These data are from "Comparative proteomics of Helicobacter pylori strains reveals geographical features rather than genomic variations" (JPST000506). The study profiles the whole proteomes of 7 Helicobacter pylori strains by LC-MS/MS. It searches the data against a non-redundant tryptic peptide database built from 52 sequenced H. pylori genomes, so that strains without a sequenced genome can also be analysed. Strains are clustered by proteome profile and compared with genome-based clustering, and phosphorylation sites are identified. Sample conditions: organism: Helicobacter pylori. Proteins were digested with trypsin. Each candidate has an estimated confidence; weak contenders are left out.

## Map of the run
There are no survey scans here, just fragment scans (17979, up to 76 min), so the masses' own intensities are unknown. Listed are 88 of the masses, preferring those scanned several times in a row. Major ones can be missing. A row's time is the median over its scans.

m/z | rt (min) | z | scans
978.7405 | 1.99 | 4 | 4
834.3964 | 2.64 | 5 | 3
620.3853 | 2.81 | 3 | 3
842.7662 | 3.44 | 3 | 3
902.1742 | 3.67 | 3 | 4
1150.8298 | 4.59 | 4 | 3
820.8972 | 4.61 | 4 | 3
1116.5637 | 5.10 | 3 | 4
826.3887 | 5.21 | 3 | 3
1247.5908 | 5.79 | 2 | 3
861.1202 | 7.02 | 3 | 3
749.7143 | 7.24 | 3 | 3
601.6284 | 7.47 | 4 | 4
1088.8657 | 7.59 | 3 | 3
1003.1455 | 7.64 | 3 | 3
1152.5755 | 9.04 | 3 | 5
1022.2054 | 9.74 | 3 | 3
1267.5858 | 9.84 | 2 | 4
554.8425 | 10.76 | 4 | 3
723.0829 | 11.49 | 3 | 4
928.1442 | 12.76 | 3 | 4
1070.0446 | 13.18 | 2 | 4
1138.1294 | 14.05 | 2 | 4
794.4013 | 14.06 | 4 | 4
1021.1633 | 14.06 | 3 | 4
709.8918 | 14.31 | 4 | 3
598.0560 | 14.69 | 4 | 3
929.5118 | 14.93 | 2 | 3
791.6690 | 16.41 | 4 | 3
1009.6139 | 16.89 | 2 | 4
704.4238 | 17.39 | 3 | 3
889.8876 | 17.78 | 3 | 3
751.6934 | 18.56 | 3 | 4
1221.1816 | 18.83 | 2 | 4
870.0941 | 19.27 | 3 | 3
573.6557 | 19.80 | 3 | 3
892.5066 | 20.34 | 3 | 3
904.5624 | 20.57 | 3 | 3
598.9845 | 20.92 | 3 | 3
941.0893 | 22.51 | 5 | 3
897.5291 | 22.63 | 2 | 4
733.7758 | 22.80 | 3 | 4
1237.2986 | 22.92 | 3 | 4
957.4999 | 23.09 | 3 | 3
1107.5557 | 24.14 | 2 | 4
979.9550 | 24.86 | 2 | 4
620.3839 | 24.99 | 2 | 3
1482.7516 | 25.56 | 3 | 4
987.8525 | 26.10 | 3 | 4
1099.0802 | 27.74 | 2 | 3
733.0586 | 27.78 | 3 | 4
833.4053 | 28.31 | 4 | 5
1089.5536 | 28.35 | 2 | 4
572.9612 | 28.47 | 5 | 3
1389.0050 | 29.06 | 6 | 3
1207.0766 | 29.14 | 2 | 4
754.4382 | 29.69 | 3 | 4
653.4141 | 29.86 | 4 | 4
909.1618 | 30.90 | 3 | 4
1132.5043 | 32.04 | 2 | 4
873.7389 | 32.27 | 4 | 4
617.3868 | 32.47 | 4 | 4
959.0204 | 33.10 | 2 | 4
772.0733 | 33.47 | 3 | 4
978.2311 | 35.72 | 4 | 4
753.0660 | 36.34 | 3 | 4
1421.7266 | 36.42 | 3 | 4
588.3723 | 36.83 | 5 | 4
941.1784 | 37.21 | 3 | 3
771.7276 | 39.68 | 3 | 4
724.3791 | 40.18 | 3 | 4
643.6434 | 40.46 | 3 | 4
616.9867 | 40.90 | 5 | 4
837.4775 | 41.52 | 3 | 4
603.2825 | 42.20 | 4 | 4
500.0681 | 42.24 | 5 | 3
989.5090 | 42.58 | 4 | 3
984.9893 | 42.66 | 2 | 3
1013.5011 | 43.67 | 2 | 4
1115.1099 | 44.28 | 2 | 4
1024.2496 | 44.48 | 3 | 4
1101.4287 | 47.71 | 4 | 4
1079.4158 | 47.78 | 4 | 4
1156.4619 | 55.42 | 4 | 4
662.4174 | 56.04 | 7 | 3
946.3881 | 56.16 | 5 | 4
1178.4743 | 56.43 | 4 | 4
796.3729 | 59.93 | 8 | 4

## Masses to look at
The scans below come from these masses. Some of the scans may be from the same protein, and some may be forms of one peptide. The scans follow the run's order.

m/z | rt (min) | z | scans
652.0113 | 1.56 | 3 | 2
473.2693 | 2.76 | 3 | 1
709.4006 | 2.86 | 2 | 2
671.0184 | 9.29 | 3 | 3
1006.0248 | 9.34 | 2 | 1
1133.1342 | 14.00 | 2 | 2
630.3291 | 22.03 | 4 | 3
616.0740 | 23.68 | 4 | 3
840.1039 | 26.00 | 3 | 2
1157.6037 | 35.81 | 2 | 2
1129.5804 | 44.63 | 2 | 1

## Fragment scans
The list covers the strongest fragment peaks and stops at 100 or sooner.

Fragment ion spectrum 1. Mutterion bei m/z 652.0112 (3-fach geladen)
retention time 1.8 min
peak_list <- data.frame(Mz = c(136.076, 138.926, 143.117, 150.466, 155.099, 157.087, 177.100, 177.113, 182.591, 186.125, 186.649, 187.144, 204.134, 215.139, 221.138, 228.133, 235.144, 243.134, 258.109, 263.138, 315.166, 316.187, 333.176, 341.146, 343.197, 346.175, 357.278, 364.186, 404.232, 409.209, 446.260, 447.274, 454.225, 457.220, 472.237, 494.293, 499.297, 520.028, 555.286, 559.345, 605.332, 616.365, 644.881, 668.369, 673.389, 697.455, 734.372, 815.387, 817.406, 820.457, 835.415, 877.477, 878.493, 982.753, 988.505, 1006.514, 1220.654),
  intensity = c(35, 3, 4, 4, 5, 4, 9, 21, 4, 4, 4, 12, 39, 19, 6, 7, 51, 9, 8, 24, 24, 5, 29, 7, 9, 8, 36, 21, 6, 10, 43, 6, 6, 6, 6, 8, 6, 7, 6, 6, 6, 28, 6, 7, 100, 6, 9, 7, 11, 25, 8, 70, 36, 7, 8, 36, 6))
Matched peaks: {"y2+ +GK": 204.134, "y3+ +E": 333.176, "y4+ +L": 446.260, "y5+ +I": 559.345, "y6+ +G": 616.365, "y7+ +G": 673.389, "y8+ +F": 820.457, "y9+ +G": 877.477, "y10+ +E": 1006.514, "y12+ +TL": 1220.654, "b2+ +YV": 263.138, "b3+ +T": 364.186, "b5+ +LQ": 605.332, "b6+ +E": 734.372, "b7+ +T": 835.415, "y2-H2O+": 186.125, "y3-H2O+": 315.166, "y10-H2O+": 988.505, "b3-H2O+": 346.175, "b7-H2O+": 817.406, "a2+": 235.144, "internal TL-CO": 187.144, "internal TL": 215.139, "internal GGI": 228.133, "internal LE": 243.134, "internal QE": 258.109, "internal TLQ": 343.197, "internal TLQE": 472.237, "immonium Y": 136.076}
Peptide call: YVTLQETLEGFGGILEGK [confident]
From: ATP synthase subunit beta (atpD, P55988)

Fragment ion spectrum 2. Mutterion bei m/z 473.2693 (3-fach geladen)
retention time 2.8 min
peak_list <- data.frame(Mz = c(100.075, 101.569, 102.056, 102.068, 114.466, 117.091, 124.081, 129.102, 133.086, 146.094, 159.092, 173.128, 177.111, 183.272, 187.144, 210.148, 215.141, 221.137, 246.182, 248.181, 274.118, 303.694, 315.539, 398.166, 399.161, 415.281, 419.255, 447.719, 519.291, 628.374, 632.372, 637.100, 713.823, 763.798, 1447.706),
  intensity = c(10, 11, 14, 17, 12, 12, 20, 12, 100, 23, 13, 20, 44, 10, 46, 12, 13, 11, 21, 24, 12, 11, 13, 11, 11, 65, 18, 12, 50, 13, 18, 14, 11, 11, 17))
Matched peaks: {"y2+ +VK": 246.182, "y4+ +SW": 519.291, "y5+ +I": 632.372, "b2+ +TL": 215.141, "y1-H2O+": 129.102, "a2+": 187.144, "immonium E": 102.056, "immonium W": 159.092}
Peptide call: TLSLEELISWVK [probable]
From: Succinyldiaminopimelate transaminase (HG562_03775, A0AAE7PJJ4)

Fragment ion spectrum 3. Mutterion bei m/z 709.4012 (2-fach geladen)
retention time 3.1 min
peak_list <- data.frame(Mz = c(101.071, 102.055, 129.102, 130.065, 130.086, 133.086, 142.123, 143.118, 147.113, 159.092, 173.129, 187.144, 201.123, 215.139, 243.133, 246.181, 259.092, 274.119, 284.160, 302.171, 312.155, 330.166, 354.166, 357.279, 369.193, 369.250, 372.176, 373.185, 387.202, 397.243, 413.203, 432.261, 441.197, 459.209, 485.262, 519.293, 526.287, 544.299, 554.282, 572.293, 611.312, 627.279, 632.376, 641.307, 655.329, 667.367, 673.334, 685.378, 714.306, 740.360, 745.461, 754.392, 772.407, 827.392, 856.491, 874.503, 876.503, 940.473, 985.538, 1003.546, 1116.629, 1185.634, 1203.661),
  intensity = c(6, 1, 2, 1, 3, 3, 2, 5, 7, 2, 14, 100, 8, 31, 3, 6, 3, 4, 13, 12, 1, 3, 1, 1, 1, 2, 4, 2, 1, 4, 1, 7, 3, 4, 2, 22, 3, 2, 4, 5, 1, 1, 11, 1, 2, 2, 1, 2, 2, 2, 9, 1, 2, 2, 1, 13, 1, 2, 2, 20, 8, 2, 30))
Same neutral mass as scan 2, in a different charge state and at about the same time. Shared peaks include scan 2's b2+, y2+, y4+ and y5+.
Matched peaks: {"y1+ +K": 147.113, "y2+ +V": 246.181, "y3+ +W": 432.261, "y4+ +S": 519.293, "y5+ +I": 632.376, "y6+ +L": 745.461, "y7+ +E": 874.503, "y8+ +E": 1003.546, "y9+ +L": 1116.629, "y10+ +S": 1203.661, "b2+ +TL": 215.139, "b3+ +S": 302.171, "b5+ +LE": 544.299, "b6+ +E": 673.334, "y1-H2O+": 129.102, "y1-NH3+": 130.086, "y7-H2O+": 856.491, "y8-H2O+": 985.538, "b3-H2O+": 284.160, "b4-H2O+": 397.243, "b5-H2O+": 526.287, "b6-H2O+": 655.329, "a2+": 187.144, "internal LS-CO": 173.129, "internal LS": 201.123, "internal LE": 243.133, "internal EE": 259.092, "internal SW": 274.119, "internal SLE-H2O": 312.155, "internal SLE": 330.166, "internal LEE-H2O": 354.166, "internal ISW-H2O": 369.193, "internal LEE": 372.176, "internal SWV": 373.185, "internal ISW": 387.202, "internal SLEE": 459.209, "internal LEEL": 485.262, "immonium E": 102.055, "immonium W": 159.092}
Peptide call: TLSLEELISWVK [confident]
From: Succinyldiaminopimelate transaminase (HG562_03775, A0AAE7PJJ4)

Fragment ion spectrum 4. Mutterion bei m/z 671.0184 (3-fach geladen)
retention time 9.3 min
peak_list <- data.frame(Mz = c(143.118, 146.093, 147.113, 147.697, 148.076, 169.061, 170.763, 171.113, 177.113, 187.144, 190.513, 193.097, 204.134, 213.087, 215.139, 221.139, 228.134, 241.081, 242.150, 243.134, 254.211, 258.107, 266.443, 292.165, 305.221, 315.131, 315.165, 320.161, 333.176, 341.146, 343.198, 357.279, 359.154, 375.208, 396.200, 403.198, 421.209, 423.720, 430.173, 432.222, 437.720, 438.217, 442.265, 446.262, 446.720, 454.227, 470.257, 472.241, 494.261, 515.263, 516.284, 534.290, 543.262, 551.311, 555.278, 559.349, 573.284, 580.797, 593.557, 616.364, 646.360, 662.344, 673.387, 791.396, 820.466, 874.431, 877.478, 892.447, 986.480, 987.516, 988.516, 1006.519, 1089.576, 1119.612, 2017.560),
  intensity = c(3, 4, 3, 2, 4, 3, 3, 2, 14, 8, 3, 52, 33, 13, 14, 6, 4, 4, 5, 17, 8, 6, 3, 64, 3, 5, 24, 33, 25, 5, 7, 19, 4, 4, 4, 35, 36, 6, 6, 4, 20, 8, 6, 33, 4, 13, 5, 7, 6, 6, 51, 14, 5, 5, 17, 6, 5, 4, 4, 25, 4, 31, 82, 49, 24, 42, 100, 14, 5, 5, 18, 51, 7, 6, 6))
Relative to scan 1, this peptide measures about 57.02 Da heavier. Shared peaks include scan 1's y3+, y4+, y5+, y6+, y7+, y8+, y9+ and y10+. Shifted by that mass: that scan's b2+ to 320.161, b3+ to 421.209, b5+ to 662.344, b6+ to 791.396, b7+ to 892.447.
Matched peaks: {"y1+ +K": 147.113, "y2+ +G": 204.134, "y3+ +E": 333.176, "y4+ +L": 446.262, "y5+ +I": 559.349, "y6+ +G": 616.364, "y7+ +G": 673.387, "y8+ +F": 820.466, "y9+ +G": 877.478, "y10+ +E": 1006.519, "y11+ +L": 1119.612, "b2+ +(+57.02)-YV": 320.161, "b3+ +T": 421.209, "b4+ +L": 534.290, "b5+ +Q": 662.344, "b6+ +E": 791.396, "b7+ +T": 892.447, "y3-H2O+": 315.165, "y11-H2O++": 551.311, "b3-H2O+": 403.198, "b4-H2O+": 516.284, "b7-H2O+": 874.431, "b8-H2O+": 987.516, "b8-NH3+": 988.516, "a1+": 193.097, "a2+": 292.165, "internal GI-CO": 143.118, "internal GI": 171.113, "internal TL-CO": 187.144, "internal TL": 215.139, "internal GGI": 228.134, "internal LQ": 242.150, "internal LE": 243.134, "internal QE": 258.107, "internal QET-H2O": 341.146, "internal TLQ": 343.198, "internal QET": 359.154, "internal VTLQ": 442.265, "internal TLQE": 472.241}
Peptide call: (+57.02)-YVTLQETLEGFGGILEGK [likely]
From: ATP synthase subunit beta (atpD, P55988), if the peptide is right

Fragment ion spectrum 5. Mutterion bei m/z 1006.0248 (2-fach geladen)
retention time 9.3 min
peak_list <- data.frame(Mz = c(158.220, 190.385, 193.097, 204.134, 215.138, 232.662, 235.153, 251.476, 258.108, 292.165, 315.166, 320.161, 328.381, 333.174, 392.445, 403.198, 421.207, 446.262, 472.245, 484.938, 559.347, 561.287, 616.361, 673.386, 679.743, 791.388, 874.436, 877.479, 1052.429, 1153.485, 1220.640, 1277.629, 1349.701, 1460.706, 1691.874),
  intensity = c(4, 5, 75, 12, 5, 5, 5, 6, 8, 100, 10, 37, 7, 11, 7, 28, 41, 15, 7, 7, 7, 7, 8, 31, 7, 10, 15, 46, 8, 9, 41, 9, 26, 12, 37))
Relative to scan 1, the neutral mass is about 57.02 Da heavier. Shared peaks include that scan's y2+, y3+, y4+, y5+, y6+, y7+, y9+ and y12+. Shifted by that mass: that scan's b2+ to 320.161, b3+ to 421.207, b6+ to 791.388.
Matched peaks: {"y2+ +GK": 204.134, "y3+ +E": 333.174, "y4+ +L": 446.262, "y5+ +I": 559.347, "y6+ +G": 616.361, "y7+ +G": 673.386, "y9+ +GF": 877.479, "y12+ +TLE": 1220.640, "y13+ +E": 1349.701, "y16+ +TLQ": 1691.874, "b2+ +(+57.02)-YV": 320.161, "b3+ +T": 421.207, "b6+ +LQE": 791.388, "y3-H2O+": 315.166, "y14-NH3+": 1460.706, "b3-H2O+": 403.198, "b7-H2O+": 874.436, "a1+": 193.097, "a2+": 292.165, "internal TL": 215.138, "internal QE": 258.108}
Peptide call: (+57.02)-YVTLQETLEGFGGILEGK [likely]
From: ATP synthase subunit beta (atpD, P55988), if the peptide is right

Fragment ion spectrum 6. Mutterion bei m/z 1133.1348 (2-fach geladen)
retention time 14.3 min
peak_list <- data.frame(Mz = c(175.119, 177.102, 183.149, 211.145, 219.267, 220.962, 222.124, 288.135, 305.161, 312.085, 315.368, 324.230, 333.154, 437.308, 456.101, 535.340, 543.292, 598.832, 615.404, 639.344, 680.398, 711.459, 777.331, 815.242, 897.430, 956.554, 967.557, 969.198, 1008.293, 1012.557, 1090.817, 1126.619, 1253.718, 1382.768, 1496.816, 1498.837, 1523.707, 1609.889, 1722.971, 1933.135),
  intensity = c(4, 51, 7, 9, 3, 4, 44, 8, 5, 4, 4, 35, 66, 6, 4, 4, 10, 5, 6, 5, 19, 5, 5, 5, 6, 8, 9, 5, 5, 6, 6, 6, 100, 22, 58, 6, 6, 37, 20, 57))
Matched peaks: no ion series assigned
Peptide call: none found

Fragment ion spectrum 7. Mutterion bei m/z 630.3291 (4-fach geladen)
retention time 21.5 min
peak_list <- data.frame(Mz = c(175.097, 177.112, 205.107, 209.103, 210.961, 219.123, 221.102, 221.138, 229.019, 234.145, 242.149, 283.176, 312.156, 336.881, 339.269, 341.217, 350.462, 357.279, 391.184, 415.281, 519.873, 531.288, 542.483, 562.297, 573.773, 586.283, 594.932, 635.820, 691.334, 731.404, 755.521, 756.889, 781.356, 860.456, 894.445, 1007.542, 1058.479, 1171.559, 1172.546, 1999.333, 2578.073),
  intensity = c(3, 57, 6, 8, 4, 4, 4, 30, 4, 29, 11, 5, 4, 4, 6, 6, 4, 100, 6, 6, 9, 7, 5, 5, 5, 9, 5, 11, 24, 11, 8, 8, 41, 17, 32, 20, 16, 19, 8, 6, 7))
Matched peaks: {"y2+ +SK": 234.145, "y9+": 1058.479, "y10+ +L": 1171.559, "y10++": 586.283, "y11++ +V": 635.820, "b2+ +AH": 209.103, "b7+": 781.356, "b7++": 391.184, "b8+ +L": 894.445, "b9+ +L": 1007.542, "y12-NH3++": 691.334, "y15-H2O++": 860.456, "internal LQ": 242.149, "internal PDV": 312.156, "internal NLL": 341.217}
Peptide call: AHPDVFNLLLQVLDEGH(+57.02)LTDSK [unlikely]
From: Chaperone protein ClpB (clpB, P71404), if the peptide is right

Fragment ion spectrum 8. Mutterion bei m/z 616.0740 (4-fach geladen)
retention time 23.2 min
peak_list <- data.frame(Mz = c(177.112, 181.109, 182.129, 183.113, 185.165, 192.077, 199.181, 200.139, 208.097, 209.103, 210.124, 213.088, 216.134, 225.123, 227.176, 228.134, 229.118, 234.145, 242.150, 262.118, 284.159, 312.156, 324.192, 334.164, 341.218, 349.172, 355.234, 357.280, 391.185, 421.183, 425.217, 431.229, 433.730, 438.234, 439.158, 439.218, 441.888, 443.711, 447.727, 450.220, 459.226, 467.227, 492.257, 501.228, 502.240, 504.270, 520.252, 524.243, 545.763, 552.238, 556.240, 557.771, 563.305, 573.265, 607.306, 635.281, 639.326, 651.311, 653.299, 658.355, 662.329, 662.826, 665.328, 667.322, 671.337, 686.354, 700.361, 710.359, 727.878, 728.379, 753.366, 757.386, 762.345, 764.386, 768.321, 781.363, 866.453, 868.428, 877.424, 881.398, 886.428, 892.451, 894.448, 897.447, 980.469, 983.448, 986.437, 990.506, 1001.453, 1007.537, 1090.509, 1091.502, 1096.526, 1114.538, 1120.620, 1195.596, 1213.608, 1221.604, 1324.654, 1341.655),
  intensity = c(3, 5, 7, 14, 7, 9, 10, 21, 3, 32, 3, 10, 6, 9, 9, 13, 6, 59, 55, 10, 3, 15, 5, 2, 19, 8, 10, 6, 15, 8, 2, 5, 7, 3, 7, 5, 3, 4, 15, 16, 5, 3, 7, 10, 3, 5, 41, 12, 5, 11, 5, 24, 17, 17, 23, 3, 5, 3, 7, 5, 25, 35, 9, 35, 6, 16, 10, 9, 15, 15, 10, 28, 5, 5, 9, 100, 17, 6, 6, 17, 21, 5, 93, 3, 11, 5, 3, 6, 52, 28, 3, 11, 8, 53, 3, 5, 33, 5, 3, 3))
Matched peaks: {"y2+ +SK": 234.145, "y3+ +D": 349.172, "y4+ +T": 450.220, "y5+ +L": 563.305, "y6+ +H": 700.361, "y7+ +G": 757.386, "y8+ +E": 886.428, "y9+ +D": 1001.453, "y9++": 501.228, "y10+ +L": 1114.538, "y10++": 557.771, "y11+ +V": 1213.608, "y11++": 607.306, "y12+ +Q": 1341.655, "y12++": 671.337, "y13++ +L": 727.878, "b2+ +AH": 209.103, "b4+ +PD": 421.183, "b5+ +V": 520.252, "b6+ +F": 667.322, "b6++": 334.164, "b7+ +N": 781.363, "b7++": 391.185, "b8+ +L": 894.448, "b8++": 447.727, "b9+ +L": 1007.537, "b9++": 504.270, "b10+ +L": 1120.620, "y2-H2O+": 216.134, "y9-H2O+": 983.448, "y10-H2O+": 1096.526, "y11-H2O+": 1195.596, "y12-H2O++": 662.329, "y12-NH3++": 662.826, "b5-H2O+": 502.240, "b8-NH3+": 877.424, "b8-NH3++": 439.218, "b9-NH3+": 990.506, "a2+": 181.109, "a5+": 492.257, "a6+": 639.326, "a7+": 753.366, "a8+": 866.453, "internal LL-CO": 199.181, "internal NL-CO": 200.139, "internal PD": 213.088, "internal LL": 227.176, "internal NL": 228.134, "internal LD": 229.118, "internal LQ": 242.150, "internal FN": 262.118, "internal PDV": 312.156, "internal NLL": 341.218, "internal LLQ": 355.234, "internal DEGH": 439.158, "internal PDVF": 459.226, "internal HLTD": 467.227, "internal PDVFN": 573.265, "internal PDVFNL": 686.354, "y13++ isotope": 728.379}
Peptide call: AHPDVFNLLLQVLDEGHLTDSK [confident]
From: Chaperone protein ClpB (clpB, P71404)

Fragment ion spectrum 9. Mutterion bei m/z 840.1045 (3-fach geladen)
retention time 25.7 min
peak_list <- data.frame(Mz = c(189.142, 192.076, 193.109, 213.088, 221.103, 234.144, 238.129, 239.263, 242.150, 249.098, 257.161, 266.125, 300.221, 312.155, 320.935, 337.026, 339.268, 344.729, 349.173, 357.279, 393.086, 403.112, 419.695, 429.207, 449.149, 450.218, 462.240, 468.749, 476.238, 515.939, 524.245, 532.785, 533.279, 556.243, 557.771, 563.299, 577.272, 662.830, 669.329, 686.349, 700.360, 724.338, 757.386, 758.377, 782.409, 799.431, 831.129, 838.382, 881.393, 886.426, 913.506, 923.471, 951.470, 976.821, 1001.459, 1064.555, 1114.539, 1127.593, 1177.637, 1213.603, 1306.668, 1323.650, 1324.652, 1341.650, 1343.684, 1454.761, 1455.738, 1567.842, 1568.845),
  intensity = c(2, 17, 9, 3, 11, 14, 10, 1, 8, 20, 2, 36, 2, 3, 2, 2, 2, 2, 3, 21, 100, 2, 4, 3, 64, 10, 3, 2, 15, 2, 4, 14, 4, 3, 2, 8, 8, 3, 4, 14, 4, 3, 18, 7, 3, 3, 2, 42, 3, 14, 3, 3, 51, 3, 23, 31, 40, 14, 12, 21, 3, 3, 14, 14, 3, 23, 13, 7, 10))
Matched peaks: {"y2+ +SK": 234.144, "y3+ +D": 349.173, "y4+ +T": 450.218, "y5+ +L": 563.299, "y6+ +H": 700.360, "y7+ +G": 757.386, "y8+ +E": 886.426, "y9+ +D": 1001.459, "y10+ +L": 1114.539, "y10++": 557.771, "y11+ +V": 1213.603, "y12+ +Q": 1341.650, "y13+ +L": 1454.761, "y14+ +L": 1567.842, "b2+ +AH(+57.02)": 266.125, "b5+ +PDV": 577.272, "b6+ +F": 724.338, "b7+ +N": 838.382, "b7++": 419.695, "b8+ +L": 951.470, "b8++": 476.238, "b9+ +L": 1064.555, "b9++": 532.785, "b10+ +L": 1177.637, "y12-H2O+": 1323.650, "y12-NH3+": 1324.652, "y12-NH3++": 662.830, "a2+": 238.129, "a8+": 923.471, "internal PD": 213.088, "internal LQ": 242.150, "internal PDV": 312.155, "internal PDVFNL": 686.349, "y14+ isotope": 1568.845}
Peptide call: AH(+57.02)PDVFNLLLQVLDEGHLTDSK [possible]; (+57.02)-AHPDVFNLLLQVLDEGHLTDSK [unlikely]
These differ only in where the modification sits.
From: Chaperone protein ClpB (clpB, P71404), if the peptide is right

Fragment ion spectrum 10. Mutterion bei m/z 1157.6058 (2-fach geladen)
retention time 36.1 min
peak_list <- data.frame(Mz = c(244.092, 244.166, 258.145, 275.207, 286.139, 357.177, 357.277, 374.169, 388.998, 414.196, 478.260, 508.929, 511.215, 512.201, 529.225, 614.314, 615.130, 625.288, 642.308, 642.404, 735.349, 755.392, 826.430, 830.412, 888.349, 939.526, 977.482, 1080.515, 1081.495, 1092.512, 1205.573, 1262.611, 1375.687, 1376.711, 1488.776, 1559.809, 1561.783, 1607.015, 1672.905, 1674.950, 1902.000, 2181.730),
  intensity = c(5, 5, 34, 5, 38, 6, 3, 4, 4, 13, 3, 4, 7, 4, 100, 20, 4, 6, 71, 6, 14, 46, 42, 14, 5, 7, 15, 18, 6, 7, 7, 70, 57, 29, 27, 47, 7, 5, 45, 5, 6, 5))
Matched peaks: {"y2+ +KK": 275.207, "y6+": 735.349, "y8+ +EL": 977.482, "y9+ +D": 1092.512, "y10+ +L": 1205.573, "y11+ +G": 1262.611, "y12+ +L": 1375.687, "y13+ +I": 1488.776, "y14+ +A": 1559.809, "y15+ +I": 1672.905, "b2+ +(+57.02)-DL": 286.139, "b3+ +Q": 414.196, "b4+ +D": 529.225, "b5+ +I": 642.308, "b6+ +I": 755.392, "b7+ +A": 826.430, "b4-H2O+": 511.215, "b4-NH3+": 512.201, "b5-NH3+": 625.288, "a2+": 258.145, "a5+": 614.314, "internal QD": 244.092, "internal LQD": 357.177}
Peptide call: (+57.02)-DLQDIIAILGLDELSEEDKK [likely]; D(+57.02)LQDIIAILGLDELSEEDKK [unlikely]
These differ only in where the modification sits.
From: ATP synthase subunit beta (atpD, P55988), if the peptide is right

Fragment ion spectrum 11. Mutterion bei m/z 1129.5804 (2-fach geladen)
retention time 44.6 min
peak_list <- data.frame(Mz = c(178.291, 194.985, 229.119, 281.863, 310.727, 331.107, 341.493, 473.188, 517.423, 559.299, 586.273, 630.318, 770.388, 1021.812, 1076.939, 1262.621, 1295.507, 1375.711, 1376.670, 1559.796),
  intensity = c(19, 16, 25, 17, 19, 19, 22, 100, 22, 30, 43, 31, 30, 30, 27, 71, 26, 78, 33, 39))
Matched peaks: {"y11+": 1262.621, "y12+ +L": 1375.711, "y14+ +AI": 1559.796, "b2+ +DL": 229.119, "b4+ +Q(+0.98)D": 473.188, "b5+ +I": 586.273, "b7+ +IA": 770.388, "y5-H2O+": 630.318}
Peptide call: DLQ(+0.98)DIIAILGLDELSEEDKK [probable]
From: ATP synthase subunit beta (atpD, P55988)

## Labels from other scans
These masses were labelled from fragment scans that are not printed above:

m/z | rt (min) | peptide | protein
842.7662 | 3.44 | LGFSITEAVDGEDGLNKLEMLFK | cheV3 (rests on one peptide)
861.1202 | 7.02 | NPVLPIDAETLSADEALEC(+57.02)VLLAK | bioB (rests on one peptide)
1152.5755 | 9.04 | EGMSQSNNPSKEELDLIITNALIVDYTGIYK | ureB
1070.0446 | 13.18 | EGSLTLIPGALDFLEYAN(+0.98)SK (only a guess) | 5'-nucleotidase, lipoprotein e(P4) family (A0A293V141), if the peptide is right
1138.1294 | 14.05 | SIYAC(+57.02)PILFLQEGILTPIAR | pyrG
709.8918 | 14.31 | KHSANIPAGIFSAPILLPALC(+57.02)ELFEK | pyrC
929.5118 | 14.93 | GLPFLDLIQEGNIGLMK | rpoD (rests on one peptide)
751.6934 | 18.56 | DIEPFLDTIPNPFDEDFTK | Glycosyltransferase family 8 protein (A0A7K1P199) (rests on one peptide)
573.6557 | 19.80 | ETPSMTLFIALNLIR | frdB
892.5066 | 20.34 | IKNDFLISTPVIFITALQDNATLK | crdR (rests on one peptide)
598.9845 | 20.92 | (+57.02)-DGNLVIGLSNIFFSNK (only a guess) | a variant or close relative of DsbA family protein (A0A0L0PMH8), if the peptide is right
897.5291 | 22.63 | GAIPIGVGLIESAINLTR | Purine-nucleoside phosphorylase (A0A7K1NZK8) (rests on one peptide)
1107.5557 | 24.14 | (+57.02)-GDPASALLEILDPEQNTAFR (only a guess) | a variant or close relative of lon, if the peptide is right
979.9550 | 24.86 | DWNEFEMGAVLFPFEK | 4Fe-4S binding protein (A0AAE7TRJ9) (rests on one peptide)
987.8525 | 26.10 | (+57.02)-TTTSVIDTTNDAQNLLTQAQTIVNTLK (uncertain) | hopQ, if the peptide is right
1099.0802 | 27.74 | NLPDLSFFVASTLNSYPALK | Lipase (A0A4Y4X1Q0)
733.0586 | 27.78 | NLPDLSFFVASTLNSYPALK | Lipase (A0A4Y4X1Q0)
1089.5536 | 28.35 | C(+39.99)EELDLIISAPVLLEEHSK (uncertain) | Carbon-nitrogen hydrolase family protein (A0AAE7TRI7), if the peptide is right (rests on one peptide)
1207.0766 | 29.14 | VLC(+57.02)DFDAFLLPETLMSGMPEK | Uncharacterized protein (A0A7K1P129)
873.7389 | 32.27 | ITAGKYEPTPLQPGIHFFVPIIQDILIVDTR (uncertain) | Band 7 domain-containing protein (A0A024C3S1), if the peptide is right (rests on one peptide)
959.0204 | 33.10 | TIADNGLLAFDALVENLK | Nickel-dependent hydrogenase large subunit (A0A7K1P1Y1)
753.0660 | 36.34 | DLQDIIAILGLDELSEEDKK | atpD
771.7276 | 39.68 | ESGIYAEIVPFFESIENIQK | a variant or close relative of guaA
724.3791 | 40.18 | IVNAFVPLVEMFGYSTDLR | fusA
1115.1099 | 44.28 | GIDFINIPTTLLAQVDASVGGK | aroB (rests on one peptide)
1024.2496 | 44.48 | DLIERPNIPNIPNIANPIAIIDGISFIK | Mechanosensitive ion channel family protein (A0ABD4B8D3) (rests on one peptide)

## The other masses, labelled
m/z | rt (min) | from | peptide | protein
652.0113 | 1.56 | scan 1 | YVTLQETLEGFGGILEGK | atpD
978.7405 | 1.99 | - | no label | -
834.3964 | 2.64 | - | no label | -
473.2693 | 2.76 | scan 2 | TLSLEELISWVK | Succinyldiaminopimelate transaminase (A0AAE7PJJ4)
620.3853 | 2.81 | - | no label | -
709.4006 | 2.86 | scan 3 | TLSLEELISWVK | Succinyldiaminopimelate transaminase (A0AAE7PJJ4)
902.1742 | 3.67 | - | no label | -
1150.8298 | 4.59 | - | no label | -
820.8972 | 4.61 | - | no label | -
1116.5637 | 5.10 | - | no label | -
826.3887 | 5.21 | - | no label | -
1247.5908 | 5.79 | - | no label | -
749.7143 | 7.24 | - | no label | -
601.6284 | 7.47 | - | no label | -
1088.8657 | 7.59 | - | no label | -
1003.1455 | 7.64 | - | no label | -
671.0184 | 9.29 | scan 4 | (+57.02)-YVTLQETLEGFGGILEGK (uncertain) | atpD, if the peptide is right
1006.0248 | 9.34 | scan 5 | (+57.02)-YVTLQETLEGFGGILEGK (uncertain) | atpD, if the peptide is right
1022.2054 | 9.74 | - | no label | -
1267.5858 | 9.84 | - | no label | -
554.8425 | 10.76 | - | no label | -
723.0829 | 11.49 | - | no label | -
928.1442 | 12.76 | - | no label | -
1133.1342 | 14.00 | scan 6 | no label | -
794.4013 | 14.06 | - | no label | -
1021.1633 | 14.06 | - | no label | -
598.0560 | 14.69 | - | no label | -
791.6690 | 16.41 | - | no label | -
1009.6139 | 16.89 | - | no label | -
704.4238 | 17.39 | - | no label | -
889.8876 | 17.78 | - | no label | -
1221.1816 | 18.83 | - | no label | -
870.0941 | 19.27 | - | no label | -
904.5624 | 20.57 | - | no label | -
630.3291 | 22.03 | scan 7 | AHPDVFNLLLQVLDEGH(+57.02)LTDSK (only a guess) | clpB, if the peptide is right
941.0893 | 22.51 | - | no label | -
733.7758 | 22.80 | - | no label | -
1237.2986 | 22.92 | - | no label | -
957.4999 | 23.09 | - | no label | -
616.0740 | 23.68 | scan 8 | AHPDVFNLLLQVLDEGHLTDSK | clpB
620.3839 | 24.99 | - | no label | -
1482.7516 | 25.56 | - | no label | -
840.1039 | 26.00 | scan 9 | AH(+57.02)PDVFNLLLQVLDEGHLTDSK (only a guess) | clpB, if the peptide is right
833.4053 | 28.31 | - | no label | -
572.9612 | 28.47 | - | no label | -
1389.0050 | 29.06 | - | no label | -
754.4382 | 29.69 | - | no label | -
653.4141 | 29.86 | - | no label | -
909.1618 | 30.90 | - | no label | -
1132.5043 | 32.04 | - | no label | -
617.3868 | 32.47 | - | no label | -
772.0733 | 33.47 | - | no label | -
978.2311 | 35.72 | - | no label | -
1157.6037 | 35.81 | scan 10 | (+57.02)-DLQDIIAILGLDELSEEDKK (uncertain) | atpD, if the peptide is right
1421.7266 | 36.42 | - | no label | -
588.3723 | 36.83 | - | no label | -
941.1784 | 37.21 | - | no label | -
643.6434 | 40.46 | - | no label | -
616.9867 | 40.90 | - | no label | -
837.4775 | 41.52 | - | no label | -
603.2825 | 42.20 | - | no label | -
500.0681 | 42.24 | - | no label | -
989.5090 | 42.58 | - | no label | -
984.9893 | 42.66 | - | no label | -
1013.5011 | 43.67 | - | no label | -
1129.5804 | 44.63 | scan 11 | DLQ(+0.98)DIIAILGLDELSEEDKK | atpD
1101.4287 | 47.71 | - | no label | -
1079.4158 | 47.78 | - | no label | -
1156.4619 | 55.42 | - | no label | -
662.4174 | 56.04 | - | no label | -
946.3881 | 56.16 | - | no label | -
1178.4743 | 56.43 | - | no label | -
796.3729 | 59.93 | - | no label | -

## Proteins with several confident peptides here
- Scans 1 and 11: 2 peptides of ATP synthase subunit beta (atpD, P55988). These scans cover residues 376-395 and 424-441 of its 469 residues. Scans 4, 5 and 10 may belong here too.